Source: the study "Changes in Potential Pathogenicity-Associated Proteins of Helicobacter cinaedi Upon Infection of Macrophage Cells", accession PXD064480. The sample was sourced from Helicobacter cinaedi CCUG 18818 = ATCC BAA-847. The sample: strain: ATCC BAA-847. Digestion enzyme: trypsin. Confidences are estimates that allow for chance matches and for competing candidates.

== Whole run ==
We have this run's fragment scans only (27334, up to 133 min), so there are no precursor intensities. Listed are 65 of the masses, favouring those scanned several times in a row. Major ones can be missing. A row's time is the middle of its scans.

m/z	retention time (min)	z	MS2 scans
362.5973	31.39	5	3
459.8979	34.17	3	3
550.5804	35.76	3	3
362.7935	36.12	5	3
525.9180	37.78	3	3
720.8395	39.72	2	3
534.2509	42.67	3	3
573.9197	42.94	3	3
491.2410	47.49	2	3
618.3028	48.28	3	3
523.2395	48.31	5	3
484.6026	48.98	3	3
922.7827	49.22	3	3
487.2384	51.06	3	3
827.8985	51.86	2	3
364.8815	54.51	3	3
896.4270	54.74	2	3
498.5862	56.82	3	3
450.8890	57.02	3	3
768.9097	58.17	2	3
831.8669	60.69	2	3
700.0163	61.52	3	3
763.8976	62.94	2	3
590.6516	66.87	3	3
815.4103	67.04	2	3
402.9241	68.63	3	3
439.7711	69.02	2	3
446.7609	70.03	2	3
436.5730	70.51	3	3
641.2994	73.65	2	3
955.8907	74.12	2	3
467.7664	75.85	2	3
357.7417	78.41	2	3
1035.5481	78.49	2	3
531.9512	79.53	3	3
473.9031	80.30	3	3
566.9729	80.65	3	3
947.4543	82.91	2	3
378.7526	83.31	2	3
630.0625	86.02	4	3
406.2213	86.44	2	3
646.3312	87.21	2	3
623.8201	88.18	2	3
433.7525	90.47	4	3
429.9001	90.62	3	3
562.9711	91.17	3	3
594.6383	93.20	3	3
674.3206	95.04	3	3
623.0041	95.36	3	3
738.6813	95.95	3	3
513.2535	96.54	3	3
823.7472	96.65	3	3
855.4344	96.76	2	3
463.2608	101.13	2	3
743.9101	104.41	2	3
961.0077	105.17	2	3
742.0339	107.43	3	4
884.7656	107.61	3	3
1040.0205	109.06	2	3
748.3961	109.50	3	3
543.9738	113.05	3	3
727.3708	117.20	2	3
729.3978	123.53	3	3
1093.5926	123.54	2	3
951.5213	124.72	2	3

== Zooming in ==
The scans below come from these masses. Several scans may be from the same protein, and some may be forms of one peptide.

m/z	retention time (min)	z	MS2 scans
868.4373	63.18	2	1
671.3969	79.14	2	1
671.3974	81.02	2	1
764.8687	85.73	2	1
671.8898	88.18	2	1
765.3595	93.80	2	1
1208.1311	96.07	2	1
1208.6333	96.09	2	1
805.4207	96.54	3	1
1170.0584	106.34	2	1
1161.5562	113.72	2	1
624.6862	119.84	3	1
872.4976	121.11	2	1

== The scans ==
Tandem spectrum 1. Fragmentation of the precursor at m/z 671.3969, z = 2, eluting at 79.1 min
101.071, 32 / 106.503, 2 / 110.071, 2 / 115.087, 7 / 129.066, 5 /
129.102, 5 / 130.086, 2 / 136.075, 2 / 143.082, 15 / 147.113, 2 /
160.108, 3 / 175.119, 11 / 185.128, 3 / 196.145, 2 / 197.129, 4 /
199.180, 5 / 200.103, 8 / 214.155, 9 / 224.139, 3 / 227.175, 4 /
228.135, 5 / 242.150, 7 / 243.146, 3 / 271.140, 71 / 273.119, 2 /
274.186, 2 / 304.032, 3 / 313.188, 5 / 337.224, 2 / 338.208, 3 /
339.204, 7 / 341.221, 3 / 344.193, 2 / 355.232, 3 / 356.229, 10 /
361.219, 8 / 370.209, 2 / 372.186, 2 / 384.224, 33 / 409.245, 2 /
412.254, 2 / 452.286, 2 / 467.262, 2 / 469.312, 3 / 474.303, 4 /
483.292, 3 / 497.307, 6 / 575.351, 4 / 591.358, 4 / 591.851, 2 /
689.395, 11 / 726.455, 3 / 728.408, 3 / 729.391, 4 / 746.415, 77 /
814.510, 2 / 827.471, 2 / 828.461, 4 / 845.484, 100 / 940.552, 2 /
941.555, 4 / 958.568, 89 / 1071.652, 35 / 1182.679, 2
Marked peaks: y1 +R = 175.119; y2 +V = 274.186; y3 +S = 361.219; y4 +I = 474.303; y5 +T = 575.351; y6 +N = 689.395; y7 +G = 746.415; y8 +V = 845.484; y9 +I = 958.568; y10 +I = 1071.652; b2 +AA = 143.082; b3 +Q = 271.140; b4 +I = 384.224; b5 +I = 497.307; y3-NH3 = 344.193; y7-H2O = 728.408; y7-NH3 = 729.391; y8-H2O = 827.471; y8-NH3 = 828.461; y9-H2O = 940.552; y11-NH3 = 1182.679; y11-H2O^2 = 591.358; y11-NH3^2 = 591.851; a2 = 115.087; a3 = 243.146; a4 = 356.229; a5 = 469.312; internal II-CO = 199.180; internal AQ = 200.103; internal QI-CO = 214.155; internal II = 227.175; internal QI = 242.150; internal GNT = 273.119; internal AQI = 313.188; internal QII = 355.232; internal VGNT = 372.186; immonium Q = 101.071
Candidate: AAQIIVGNTISVR
Estimated probability: 99%

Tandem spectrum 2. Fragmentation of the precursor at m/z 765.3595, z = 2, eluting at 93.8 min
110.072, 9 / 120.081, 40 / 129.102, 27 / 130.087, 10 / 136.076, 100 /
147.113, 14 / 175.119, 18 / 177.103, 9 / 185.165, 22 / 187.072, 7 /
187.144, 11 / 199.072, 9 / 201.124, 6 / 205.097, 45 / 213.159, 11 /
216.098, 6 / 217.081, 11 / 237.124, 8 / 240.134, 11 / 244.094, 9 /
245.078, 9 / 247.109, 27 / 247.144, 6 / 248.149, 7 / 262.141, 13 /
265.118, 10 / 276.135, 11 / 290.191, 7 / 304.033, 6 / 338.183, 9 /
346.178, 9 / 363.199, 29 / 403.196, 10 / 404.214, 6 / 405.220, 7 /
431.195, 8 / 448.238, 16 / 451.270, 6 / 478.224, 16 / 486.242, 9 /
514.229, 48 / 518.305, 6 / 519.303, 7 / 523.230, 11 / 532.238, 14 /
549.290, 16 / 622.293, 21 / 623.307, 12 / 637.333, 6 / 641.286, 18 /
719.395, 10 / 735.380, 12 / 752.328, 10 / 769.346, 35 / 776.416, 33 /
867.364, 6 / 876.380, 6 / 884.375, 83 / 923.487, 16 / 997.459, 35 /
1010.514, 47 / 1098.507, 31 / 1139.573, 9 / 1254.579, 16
Marked peaks: y1 +K = 147.113; y2 +D = 262.141; y4 +SV = 448.238; y5 +T = 549.290; y7 +GL = 719.395; y8 +G = 776.416; y9 +F = 923.487; y10 +S = 1010.514; y11 +E = 1139.573; y12 +N[Deamidated] = 1254.579; b2 +FG = 205.097; b3 +A = 276.135; y1-H2O = 129.102; y1-NH3 = 130.087; a2 = 177.103; internal GAN[Deamidated] = 244.094; immonium F = 120.081
Candidate: FGAN[Deamidated]ESFGGLTSVDK
Estimated probability: 99%

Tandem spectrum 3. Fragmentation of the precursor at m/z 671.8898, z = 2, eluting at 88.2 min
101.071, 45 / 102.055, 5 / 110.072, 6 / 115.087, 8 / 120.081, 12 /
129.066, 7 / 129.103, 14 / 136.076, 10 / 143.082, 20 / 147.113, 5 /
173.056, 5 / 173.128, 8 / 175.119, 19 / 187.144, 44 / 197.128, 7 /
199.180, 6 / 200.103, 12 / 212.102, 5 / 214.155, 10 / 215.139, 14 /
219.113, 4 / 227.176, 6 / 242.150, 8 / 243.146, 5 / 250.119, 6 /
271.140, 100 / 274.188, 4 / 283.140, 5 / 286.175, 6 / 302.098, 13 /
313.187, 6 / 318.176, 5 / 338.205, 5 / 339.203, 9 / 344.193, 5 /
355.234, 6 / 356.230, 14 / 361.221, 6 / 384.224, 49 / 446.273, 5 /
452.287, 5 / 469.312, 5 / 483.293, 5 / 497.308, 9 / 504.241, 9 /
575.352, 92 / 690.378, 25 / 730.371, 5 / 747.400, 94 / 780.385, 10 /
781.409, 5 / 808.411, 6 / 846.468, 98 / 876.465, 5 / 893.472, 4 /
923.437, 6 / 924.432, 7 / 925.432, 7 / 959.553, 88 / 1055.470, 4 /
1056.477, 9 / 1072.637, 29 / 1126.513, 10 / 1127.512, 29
Against scan 1, this peptide measures about 0.99 Da heavier. The peaks in common include that scan's b2, b3, b4, b5, y1, y2, y3 and y5. Shifted by that mass: that scan's y6 to 690.378, y7 to 747.400, y8 to 846.468, y9 to 959.553, y10 to 1072.637.
Marked peaks: y1 +R = 175.119; y2 +V = 274.188; y3 +S = 361.221; y5 +TI = 575.352; y6 +N[Deamidated] = 690.378; y7 +G = 747.400; y8 +V = 846.468; y9 +I = 959.553; y10 +I = 1072.637; b2 +AA = 143.082; b3 +Q = 271.140; b4 +I = 384.224; b5 +I = 497.308; y3-NH3 = 344.193; y7-NH3 = 730.371; a2 = 115.087; a3 = 243.146; a4 = 356.230; a5 = 469.312; internal GN[Deamidated] = 173.056; internal TI-CO = 187.144; internal TI-H2O = 197.128; internal II-CO = 199.180; internal AQ = 200.103; internal QI-CO = 214.155; internal TI = 215.139; internal II = 227.176; internal QI = 242.150; internal AQI = 313.187; internal QII = 355.234; immonium Q = 101.071
Candidate: AAQIIVGN[Deamidated]TISVR
Estimated probability: 99%

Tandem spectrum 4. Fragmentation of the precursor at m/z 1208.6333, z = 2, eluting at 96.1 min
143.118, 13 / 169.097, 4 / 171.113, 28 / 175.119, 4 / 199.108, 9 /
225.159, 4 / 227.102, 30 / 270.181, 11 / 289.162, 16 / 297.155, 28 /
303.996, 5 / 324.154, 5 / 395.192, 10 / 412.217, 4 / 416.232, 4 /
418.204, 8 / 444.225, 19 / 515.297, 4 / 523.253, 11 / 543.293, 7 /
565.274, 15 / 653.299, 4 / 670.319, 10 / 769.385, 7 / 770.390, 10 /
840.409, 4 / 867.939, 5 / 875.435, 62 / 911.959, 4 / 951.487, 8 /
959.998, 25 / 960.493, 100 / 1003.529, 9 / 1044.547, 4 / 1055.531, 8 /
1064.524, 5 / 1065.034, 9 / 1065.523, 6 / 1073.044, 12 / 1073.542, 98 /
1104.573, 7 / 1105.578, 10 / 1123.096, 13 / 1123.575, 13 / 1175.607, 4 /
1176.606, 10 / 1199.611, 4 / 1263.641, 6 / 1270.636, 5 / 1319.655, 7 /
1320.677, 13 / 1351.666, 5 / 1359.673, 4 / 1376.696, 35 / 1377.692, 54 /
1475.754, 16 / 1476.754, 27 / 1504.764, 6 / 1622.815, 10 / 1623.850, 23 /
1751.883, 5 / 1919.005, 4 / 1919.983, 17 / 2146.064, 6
Marked peaks: y1 +R = 175.119; y3 +GG = 289.162; y4 +E = 418.204; y5 +F = 565.274; y8 +PNV = 875.435; y9 +K = 1003.529; y10 +T = 1104.573; y11 +A = 1175.607; y13 +GS = 1319.655; y14 +G = 1376.696; y15 +V = 1475.754; y16 +F = 1622.815; y18^2 +AQ[Deamidated] = 911.959; y19 +P = 1919.983; y19^2 = 960.493; y21 +PE = 2146.064; y21^2 = 1073.542; b2 +AV = 171.113; b3 +V = 270.181; b18 = 1751.883; y14-NH3 = 1359.673; y19-H2O^2 = 951.487; y21-H2O^2 = 1064.524; y21-NH3^2 = 1065.034; b18-NH3^2 = 867.939; b21-NH3^2 = 1055.531; a2 = 143.118; prec-NH3^2 = 1199.611; internal PA = 169.097; internal PE-CO = 199.108; internal PE = 227.102; internal PEP = 324.154; internal PEPA = 395.192; y10 isotope = 1105.578; y11 isotope = 1176.606; y14 isotope = 1377.692; y15 isotope = 1476.754
Candidate: AVVPEPAQ[Deamidated]FVGGSATKPNVFEGGR picked at isotope +1
Estimated probability: 85%
Other candidates: AVVPEPAQFVGGSATKPNVFEGGR picked at isotope +2 (confidence 5%)
The extra dalton could be deamidation or an isotope peak.

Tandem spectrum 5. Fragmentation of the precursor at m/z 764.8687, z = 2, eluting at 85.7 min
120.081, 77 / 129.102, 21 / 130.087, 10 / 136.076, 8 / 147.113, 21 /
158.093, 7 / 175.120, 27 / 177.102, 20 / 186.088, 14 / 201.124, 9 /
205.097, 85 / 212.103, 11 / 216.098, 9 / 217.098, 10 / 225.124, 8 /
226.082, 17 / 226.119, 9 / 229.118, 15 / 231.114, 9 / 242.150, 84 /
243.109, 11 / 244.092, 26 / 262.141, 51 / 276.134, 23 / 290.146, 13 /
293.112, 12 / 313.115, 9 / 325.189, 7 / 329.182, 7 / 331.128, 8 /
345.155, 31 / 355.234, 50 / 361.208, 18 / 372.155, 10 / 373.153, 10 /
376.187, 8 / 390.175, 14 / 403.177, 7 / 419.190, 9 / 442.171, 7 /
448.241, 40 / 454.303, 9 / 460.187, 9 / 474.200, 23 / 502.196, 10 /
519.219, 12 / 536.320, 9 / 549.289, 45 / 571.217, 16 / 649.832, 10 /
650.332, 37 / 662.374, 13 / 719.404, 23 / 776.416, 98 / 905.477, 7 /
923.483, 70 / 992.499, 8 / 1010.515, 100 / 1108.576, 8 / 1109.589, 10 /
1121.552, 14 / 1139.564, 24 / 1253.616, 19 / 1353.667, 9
Relative to scan 2, the neutral mass is about 0.98 Da lighter. Shared peaks include that scan's y1, y2, y4, y5, y8, y9, y10 and y11. Moved by the same mass: scan 2's y12 to 1253.616.
Marked peaks: y1 +K = 147.113; y2 +D = 262.141; y3 +V = 361.208; y4 +S = 448.241; y5 +T = 549.289; y6 +L = 662.374; y8 +GG = 776.416; y9 +F = 923.483; y10 +S = 1010.515; y11 +E = 1139.564; y12 +N = 1253.616; b2 +FG = 205.097; b3 +A = 276.134; b4 +N = 390.175; b5 +E = 519.219; y1-H2O = 129.102; y1-NH3 = 130.087; y9-H2O = 905.477; y10-H2O = 992.499; y11-H2O = 1121.552; b4-NH3 = 373.153; b5-NH3 = 502.196; a2 = 177.102; internal AN-CO = 158.093; internal AN = 186.088; internal NE-CO = 216.098; internal NE-H2O = 226.082; internal GAN = 243.109; internal NE = 244.092; internal GGLT = 329.182; immonium F = 120.081
Candidate: FGANESFGGLTSVDK
Estimated probability: 99%

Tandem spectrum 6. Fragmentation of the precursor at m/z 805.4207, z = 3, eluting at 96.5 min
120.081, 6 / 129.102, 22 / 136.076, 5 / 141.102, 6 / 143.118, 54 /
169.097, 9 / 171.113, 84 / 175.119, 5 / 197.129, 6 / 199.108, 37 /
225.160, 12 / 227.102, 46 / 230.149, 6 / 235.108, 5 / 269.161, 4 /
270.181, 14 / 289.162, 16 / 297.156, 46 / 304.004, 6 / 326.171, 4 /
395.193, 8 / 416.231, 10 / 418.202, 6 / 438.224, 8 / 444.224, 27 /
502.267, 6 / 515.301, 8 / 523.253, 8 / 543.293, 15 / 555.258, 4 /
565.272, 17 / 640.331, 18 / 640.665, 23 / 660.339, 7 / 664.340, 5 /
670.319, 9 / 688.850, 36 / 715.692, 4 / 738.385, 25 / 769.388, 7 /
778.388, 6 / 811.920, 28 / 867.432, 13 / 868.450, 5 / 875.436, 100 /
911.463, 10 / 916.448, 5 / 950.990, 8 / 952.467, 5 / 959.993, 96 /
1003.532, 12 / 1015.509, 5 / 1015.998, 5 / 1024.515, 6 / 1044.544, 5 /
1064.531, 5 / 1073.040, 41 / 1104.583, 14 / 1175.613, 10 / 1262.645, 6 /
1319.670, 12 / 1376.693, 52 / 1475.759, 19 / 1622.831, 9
Marked peaks: y1 +R = 175.119; y3 +GG = 289.162; y4 +E = 418.202; y5 +F = 565.272; y6 +V = 664.340; y7 +N = 778.388; y8 +P = 875.436; y8^2 = 438.224; y9 +K = 1003.532; y9^2 = 502.267; y10 +T = 1104.583; y11 +A = 1175.613; y12 +S = 1262.645; y13 +G = 1319.670; y13^2 = 660.339; y14 +G = 1376.693; y14^2 = 688.850; y15 +V = 1475.759; y15^2 = 738.385; y16 +F = 1622.831; y16^2 = 811.920; y18^2 +AQ = 911.463; y19^2 +P = 959.993; y20^2 +E = 1024.515; y21^2 +P = 1073.040; y21^3 = 715.692; b2 +AV = 171.113; b3 +V = 270.181; y19-H2O^2 = 950.990; y20-H2O^2 = 1015.509; y20-NH3^2 = 1015.998; y21-NH3^2 = 1064.531; a2 = 143.118; internal PA-CO = 141.102; internal PA = 169.097; internal VP = 197.129; internal PE-CO = 199.108; internal PE = 227.102; internal TK = 230.149; internal PAQ = 297.156; internal VPE = 326.171; internal PEPA = 395.193; internal PAQF = 444.224; internal PEPAQ = 523.253; internal PAQFV = 543.293; internal PEPAQF = 670.319; immonium F = 120.081
Candidate: AVVPEPAQFVGGSATKPNVFEGGR
Estimated probability: 99%

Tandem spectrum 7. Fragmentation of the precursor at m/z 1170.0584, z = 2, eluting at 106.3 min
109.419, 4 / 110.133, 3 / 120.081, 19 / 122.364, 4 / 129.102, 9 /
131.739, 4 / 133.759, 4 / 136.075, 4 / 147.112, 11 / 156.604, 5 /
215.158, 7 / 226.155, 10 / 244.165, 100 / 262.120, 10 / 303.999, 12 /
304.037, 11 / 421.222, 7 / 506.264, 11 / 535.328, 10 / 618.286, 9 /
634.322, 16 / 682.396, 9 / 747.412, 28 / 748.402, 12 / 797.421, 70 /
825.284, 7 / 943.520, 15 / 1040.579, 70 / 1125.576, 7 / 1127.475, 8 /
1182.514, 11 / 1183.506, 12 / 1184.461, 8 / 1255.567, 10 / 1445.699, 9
Marked peaks: y1 +K = 147.112; y2 +P = 244.165; y4 +FD = 506.264; y5 +Q = 634.322; y6 +L = 747.412; y8 +PV = 943.520; y9 +P = 1040.579; y13 = 1445.699; y1-H2O = 129.102; y2-H2O = 226.155; internal FN = 262.120; internal PPVLQ = 535.328; internal PPVLQF = 682.396; immonium F = 120.081
Candidate: ATFNSDGSLSGM[Oxidation]NPPVLQFDPK picked at isotope +1
Estimated probability: 90%

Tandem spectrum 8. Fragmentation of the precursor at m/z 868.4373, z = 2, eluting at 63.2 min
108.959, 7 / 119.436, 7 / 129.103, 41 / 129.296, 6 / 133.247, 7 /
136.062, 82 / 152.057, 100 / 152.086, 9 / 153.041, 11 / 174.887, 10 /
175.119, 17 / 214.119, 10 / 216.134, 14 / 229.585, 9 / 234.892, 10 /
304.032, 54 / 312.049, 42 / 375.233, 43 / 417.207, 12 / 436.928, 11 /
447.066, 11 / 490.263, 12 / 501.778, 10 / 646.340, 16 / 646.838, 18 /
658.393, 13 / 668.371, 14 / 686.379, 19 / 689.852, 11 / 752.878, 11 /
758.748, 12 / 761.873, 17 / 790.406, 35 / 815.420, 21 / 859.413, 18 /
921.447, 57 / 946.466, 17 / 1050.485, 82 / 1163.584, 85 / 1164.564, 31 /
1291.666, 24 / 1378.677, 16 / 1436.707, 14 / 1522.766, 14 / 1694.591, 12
Marked peaks: y1 +R = 175.119; y3 +LS = 375.233; y4 +D = 490.263; y7 +SNV = 790.406; y8 +M = 921.447; y9 +E = 1050.485; y10 +L = 1163.584; y11 +K = 1291.666; y11^2 = 646.340; y12 +S = 1378.677; y12^2 = 689.852; y14 +SG = 1522.766; y14^2 = 761.873; b3 +GGV = 214.119; b8 = 686.379; b9 +E = 815.420; b10 +M = 946.466; y14-H2O^2 = 752.878; b8-H2O = 668.371; internal SK = 216.134; y11^2 isotope = 646.838
Candidate: GGVSGSKLEMSNVDLSR
Estimated probability: 99%

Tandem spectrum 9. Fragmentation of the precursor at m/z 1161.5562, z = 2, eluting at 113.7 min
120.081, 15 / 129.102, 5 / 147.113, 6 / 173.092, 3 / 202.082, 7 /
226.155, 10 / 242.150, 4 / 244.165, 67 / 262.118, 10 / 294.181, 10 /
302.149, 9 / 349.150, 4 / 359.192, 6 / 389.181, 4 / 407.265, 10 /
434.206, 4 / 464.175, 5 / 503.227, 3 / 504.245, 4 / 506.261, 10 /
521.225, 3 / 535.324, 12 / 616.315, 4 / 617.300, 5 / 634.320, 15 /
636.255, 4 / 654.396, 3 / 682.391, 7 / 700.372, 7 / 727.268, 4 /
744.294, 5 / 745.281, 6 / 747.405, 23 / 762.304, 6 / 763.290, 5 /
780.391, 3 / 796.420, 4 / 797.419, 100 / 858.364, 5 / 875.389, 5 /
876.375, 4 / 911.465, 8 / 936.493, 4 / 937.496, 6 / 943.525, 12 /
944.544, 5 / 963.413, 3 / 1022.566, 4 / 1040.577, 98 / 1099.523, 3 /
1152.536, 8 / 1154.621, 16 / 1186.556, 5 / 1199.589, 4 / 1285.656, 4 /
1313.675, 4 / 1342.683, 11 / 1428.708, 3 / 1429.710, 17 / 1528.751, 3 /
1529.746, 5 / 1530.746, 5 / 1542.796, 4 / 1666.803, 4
Marked peaks: y1 +K = 147.113; y2 +P = 244.165; y3 +D = 359.192; y4 +F = 506.261; y5 +Q = 634.320; y6 +L = 747.405; y8 +PV = 943.525; y9 +P = 1040.577; y10 +N = 1154.621; y11 +M = 1285.656; y12 +G = 1342.683; y13 +S = 1429.710; y14 +L = 1542.796; b2 +AT = 173.092; b4 +FN = 434.206; y1-H2O = 129.102; y2-H2O = 226.155; y5-H2O = 616.315; y9-H2O = 1022.566; b3-H2O = 302.149; b5-H2O = 503.227; b8-H2O = 762.304; b8-NH3 = 763.290; b9-H2O = 875.389; b9-NH3 = 876.375; b10-NH3 = 963.413; internal NS = 202.082; internal LQ = 242.150; internal FN = 262.118; internal PPV = 294.181; internal FNS = 349.150; internal PPVL = 407.265; internal FNSD = 464.175; internal LQFD = 504.245; internal PPVLQ = 535.324; internal PPVLQF = 682.391; immonium F = 120.081
Candidate: ATFNSDGSLSGMNPPVLQFDPK
Estimated probability: 99%

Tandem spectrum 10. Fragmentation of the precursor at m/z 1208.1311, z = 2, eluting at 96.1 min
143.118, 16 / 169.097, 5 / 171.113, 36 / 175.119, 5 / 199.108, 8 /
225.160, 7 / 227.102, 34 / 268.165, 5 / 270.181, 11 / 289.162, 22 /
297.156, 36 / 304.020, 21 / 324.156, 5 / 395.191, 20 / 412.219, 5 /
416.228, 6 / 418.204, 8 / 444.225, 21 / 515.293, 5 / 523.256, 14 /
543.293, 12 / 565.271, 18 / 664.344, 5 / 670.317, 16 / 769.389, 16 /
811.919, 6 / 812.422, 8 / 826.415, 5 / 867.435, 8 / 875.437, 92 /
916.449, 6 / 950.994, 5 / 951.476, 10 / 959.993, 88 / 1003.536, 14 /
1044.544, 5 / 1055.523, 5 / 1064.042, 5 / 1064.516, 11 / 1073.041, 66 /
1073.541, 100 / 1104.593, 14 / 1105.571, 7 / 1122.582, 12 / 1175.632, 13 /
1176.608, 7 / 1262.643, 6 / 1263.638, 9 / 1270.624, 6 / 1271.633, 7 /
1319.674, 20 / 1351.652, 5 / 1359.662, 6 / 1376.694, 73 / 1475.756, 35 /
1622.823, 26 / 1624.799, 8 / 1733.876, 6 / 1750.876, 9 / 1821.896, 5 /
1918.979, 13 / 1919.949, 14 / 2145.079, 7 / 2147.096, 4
Marked peaks: y1 +R = 175.119; y3 +GG = 289.162; y4 +E = 418.204; y5 +F = 565.271; y6 +V = 664.344; y8 +PN = 875.437; y9 +K = 1003.536; y10 +T = 1104.593; y11 +A = 1175.632; y12 +S = 1262.643; y13 +G = 1319.674; y14 +G = 1376.694; y15 +V = 1475.756; y16 +F = 1622.823; y16^2 = 811.919; y17 +Q = 1750.876; y19 +PA = 1918.979; y19^2 = 959.993; y21 +PE = 2145.079; y21^2 = 1073.041; y22^2 +V = 1122.582; b2 +AV = 171.113; b3 +V = 270.181; y14-NH3 = 1359.662; y19-H2O^2 = 950.994; y19-NH3^2 = 951.476; y21-H2O^2 = 1064.042; y21-NH3^2 = 1064.516; b18-NH3 = 1733.876; b18-NH3^2 = 867.435; a2 = 143.118; internal PA = 169.097; internal PE-CO = 199.108; internal PE = 227.102; internal PAQ = 297.156; internal PEP = 324.156; internal PEPA = 395.191; internal PAQF = 444.225; internal PAQFV = 543.293; internal PEPAQF = 670.317; y16^2 isotope = 812.422; y21^2 isotope = 1073.541; y12 isotope = 1263.638
Candidate: AVVPEPAQFVGGSATKPNVFEGGR picked at isotope +1
Estimated probability: 99%

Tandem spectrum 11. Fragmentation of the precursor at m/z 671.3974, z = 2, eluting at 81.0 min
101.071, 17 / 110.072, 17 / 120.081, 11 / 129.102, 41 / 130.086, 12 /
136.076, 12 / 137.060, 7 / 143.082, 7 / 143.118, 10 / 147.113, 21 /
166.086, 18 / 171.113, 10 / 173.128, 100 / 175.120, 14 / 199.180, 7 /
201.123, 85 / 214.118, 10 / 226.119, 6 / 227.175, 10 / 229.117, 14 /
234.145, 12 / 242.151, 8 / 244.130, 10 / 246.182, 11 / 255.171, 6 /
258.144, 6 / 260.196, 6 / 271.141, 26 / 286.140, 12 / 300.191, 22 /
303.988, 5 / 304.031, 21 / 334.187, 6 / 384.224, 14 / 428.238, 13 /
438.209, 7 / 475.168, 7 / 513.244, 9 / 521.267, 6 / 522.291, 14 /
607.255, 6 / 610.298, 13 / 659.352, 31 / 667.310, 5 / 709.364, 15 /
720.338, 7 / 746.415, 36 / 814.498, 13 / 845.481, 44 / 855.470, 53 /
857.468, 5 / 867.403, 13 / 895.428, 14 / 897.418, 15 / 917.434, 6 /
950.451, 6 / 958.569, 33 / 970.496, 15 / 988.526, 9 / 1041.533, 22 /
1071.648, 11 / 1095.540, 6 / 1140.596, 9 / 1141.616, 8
Same precursor as scan 1, but 2 min later. Shared peaks include that scan's b2, b3, b4, y1, y7, y8, y9 and y10.
Marked peaks: y1 +R = 175.120; y7 = 746.415; y8 +V = 845.481; y9 +I = 958.569; y10 +I = 1071.648; b2 +AA = 143.082; b3 +Q = 271.141; b4 +I = 384.224; immonium Q = 101.071
Candidate: AAQIIVGNTISVR
Estimated probability: 99%

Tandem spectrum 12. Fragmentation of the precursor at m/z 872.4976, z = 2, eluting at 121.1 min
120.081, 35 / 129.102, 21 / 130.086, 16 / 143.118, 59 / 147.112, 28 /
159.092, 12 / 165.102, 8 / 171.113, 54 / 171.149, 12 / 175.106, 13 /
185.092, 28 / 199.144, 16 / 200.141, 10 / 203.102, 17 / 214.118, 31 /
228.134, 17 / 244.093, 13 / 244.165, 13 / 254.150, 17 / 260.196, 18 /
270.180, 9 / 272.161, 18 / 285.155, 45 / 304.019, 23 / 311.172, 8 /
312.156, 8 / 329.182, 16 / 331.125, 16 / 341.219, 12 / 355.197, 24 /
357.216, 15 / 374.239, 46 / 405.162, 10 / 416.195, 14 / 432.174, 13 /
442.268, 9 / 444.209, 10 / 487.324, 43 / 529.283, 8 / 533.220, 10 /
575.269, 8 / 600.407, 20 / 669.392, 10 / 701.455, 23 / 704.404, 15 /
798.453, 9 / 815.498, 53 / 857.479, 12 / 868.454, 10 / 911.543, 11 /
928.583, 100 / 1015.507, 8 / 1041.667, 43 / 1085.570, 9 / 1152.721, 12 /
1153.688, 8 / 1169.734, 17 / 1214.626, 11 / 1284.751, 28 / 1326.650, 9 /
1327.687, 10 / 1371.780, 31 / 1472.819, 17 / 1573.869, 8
Marked peaks: y1 +K = 147.112; y2 +L = 260.196; y3 +N = 374.239; y4 +L = 487.324; y5 +L = 600.407; y6 +T = 701.455; y7 +N = 815.498; y8 +L = 928.583; y9 +I = 1041.667; y10 +Q = 1169.734; y11 +D = 1284.751; y12 +S = 1371.780; y13 +T = 1472.819; y14 +T = 1573.869; b2 +AV = 171.113; b3 +T = 272.161; b6 +TSD = 575.269; y1-H2O = 129.102; y1-NH3 = 130.086; y3-NH3 = 357.216; b3-H2O = 254.150; b4-H2O = 355.197; a2 = 143.118; a3 = 244.165; internal TT-CO = 175.106; internal TT-H2O = 185.092; internal LN-CO = 200.141; internal TT = 203.102; internal LN = 228.134; internal DQ = 244.093; internal LNT-H2O = 311.172; internal LNT = 329.182; internal SDQ = 331.125; internal ILN = 341.219; internal TTSD = 405.162; internal TSDQ = 432.174; internal ILNT = 442.268; internal SDQI = 444.209
Candidate: AVTTSDQILNTLLNLK
Estimated probability: 99%

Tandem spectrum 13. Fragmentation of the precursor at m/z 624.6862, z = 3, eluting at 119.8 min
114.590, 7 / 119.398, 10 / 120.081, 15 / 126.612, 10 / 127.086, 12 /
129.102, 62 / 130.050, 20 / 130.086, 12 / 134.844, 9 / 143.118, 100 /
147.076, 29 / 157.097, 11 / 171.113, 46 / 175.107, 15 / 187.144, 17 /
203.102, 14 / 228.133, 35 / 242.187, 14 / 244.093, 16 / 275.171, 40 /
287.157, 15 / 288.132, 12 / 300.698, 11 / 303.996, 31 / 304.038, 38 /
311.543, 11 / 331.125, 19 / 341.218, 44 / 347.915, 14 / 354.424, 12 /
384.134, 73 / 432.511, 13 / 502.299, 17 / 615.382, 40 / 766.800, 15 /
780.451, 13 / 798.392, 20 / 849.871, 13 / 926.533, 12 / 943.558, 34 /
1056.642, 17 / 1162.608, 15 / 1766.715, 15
Relative to scan 12, this peptide measures about 128.06 Da heavier. The peaks in common include scan 12's b2. Shifted by that mass: that scan's y1 to 275.171 (y2 here), y3 to 502.299 (y4 here), y4 to 615.382 (y5 here), y7 to 943.558 (y8 here), y8 to 1056.642 (y9 here).
Marked peaks: y1 +Q = 147.076; y2 +K = 275.171; y4 +NL = 502.299; y5 +L = 615.382; y8 +NTL = 943.558; y9 +L = 1056.642; b2 +AV = 171.113; y1-NH3 = 130.050; y8-NH3 = 926.533; b8-H2O = 798.392; a2 = 143.118; internal SDQ = 331.125; internal ILN = 341.218
Candidate: AVTTSDQILNTLLNLKQ
Estimated probability: 90%

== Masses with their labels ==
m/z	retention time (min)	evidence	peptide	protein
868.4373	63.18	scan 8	GGVSGSKLEMSNVDLSR	flgE
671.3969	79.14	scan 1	AAQIIVGNTISVR	fliL
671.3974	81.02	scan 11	AAQIIVGNTISVR	fliL
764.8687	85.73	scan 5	FGANESFGGLTSVDK	flgE
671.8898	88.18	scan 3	AAQIIVGN[Deamidated]TISVR	fliL
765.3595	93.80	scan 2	FGAN[Deamidated]ESFGGLTSVDK	flgE
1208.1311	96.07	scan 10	AVVPEPAQFVGGSATKPNVFEGGR picked at isotope +1	flgE
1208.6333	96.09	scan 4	AVVPEPAQ[Deamidated]FVGGSATKPNVFEGGR picked at isotope +1	flgE
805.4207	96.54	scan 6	AVVPEPAQFVGGSATKPNVFEGGR	flgE
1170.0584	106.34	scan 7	ATFNSDGSLSGM[Oxidation]NPPVLQFDPK picked at isotope +1	flgE
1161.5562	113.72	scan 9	ATFNSDGSLSGMNPPVLQFDPK	flgE
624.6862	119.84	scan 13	AVTTSDQILNTLLNLKQ	flgE
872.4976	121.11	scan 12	AVTTSDQILNTLLNLK	flgE

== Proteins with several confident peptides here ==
- Scans 2, 4, 5, 6, 7, 8, 9, 10, 12 and 13: 6 peptides of Flagellar hook protein FlgE (flgE, A0AAI8QG01). These scans cover residues 514-559, 572-586, 668-684 and 702-718 of its 718 residues.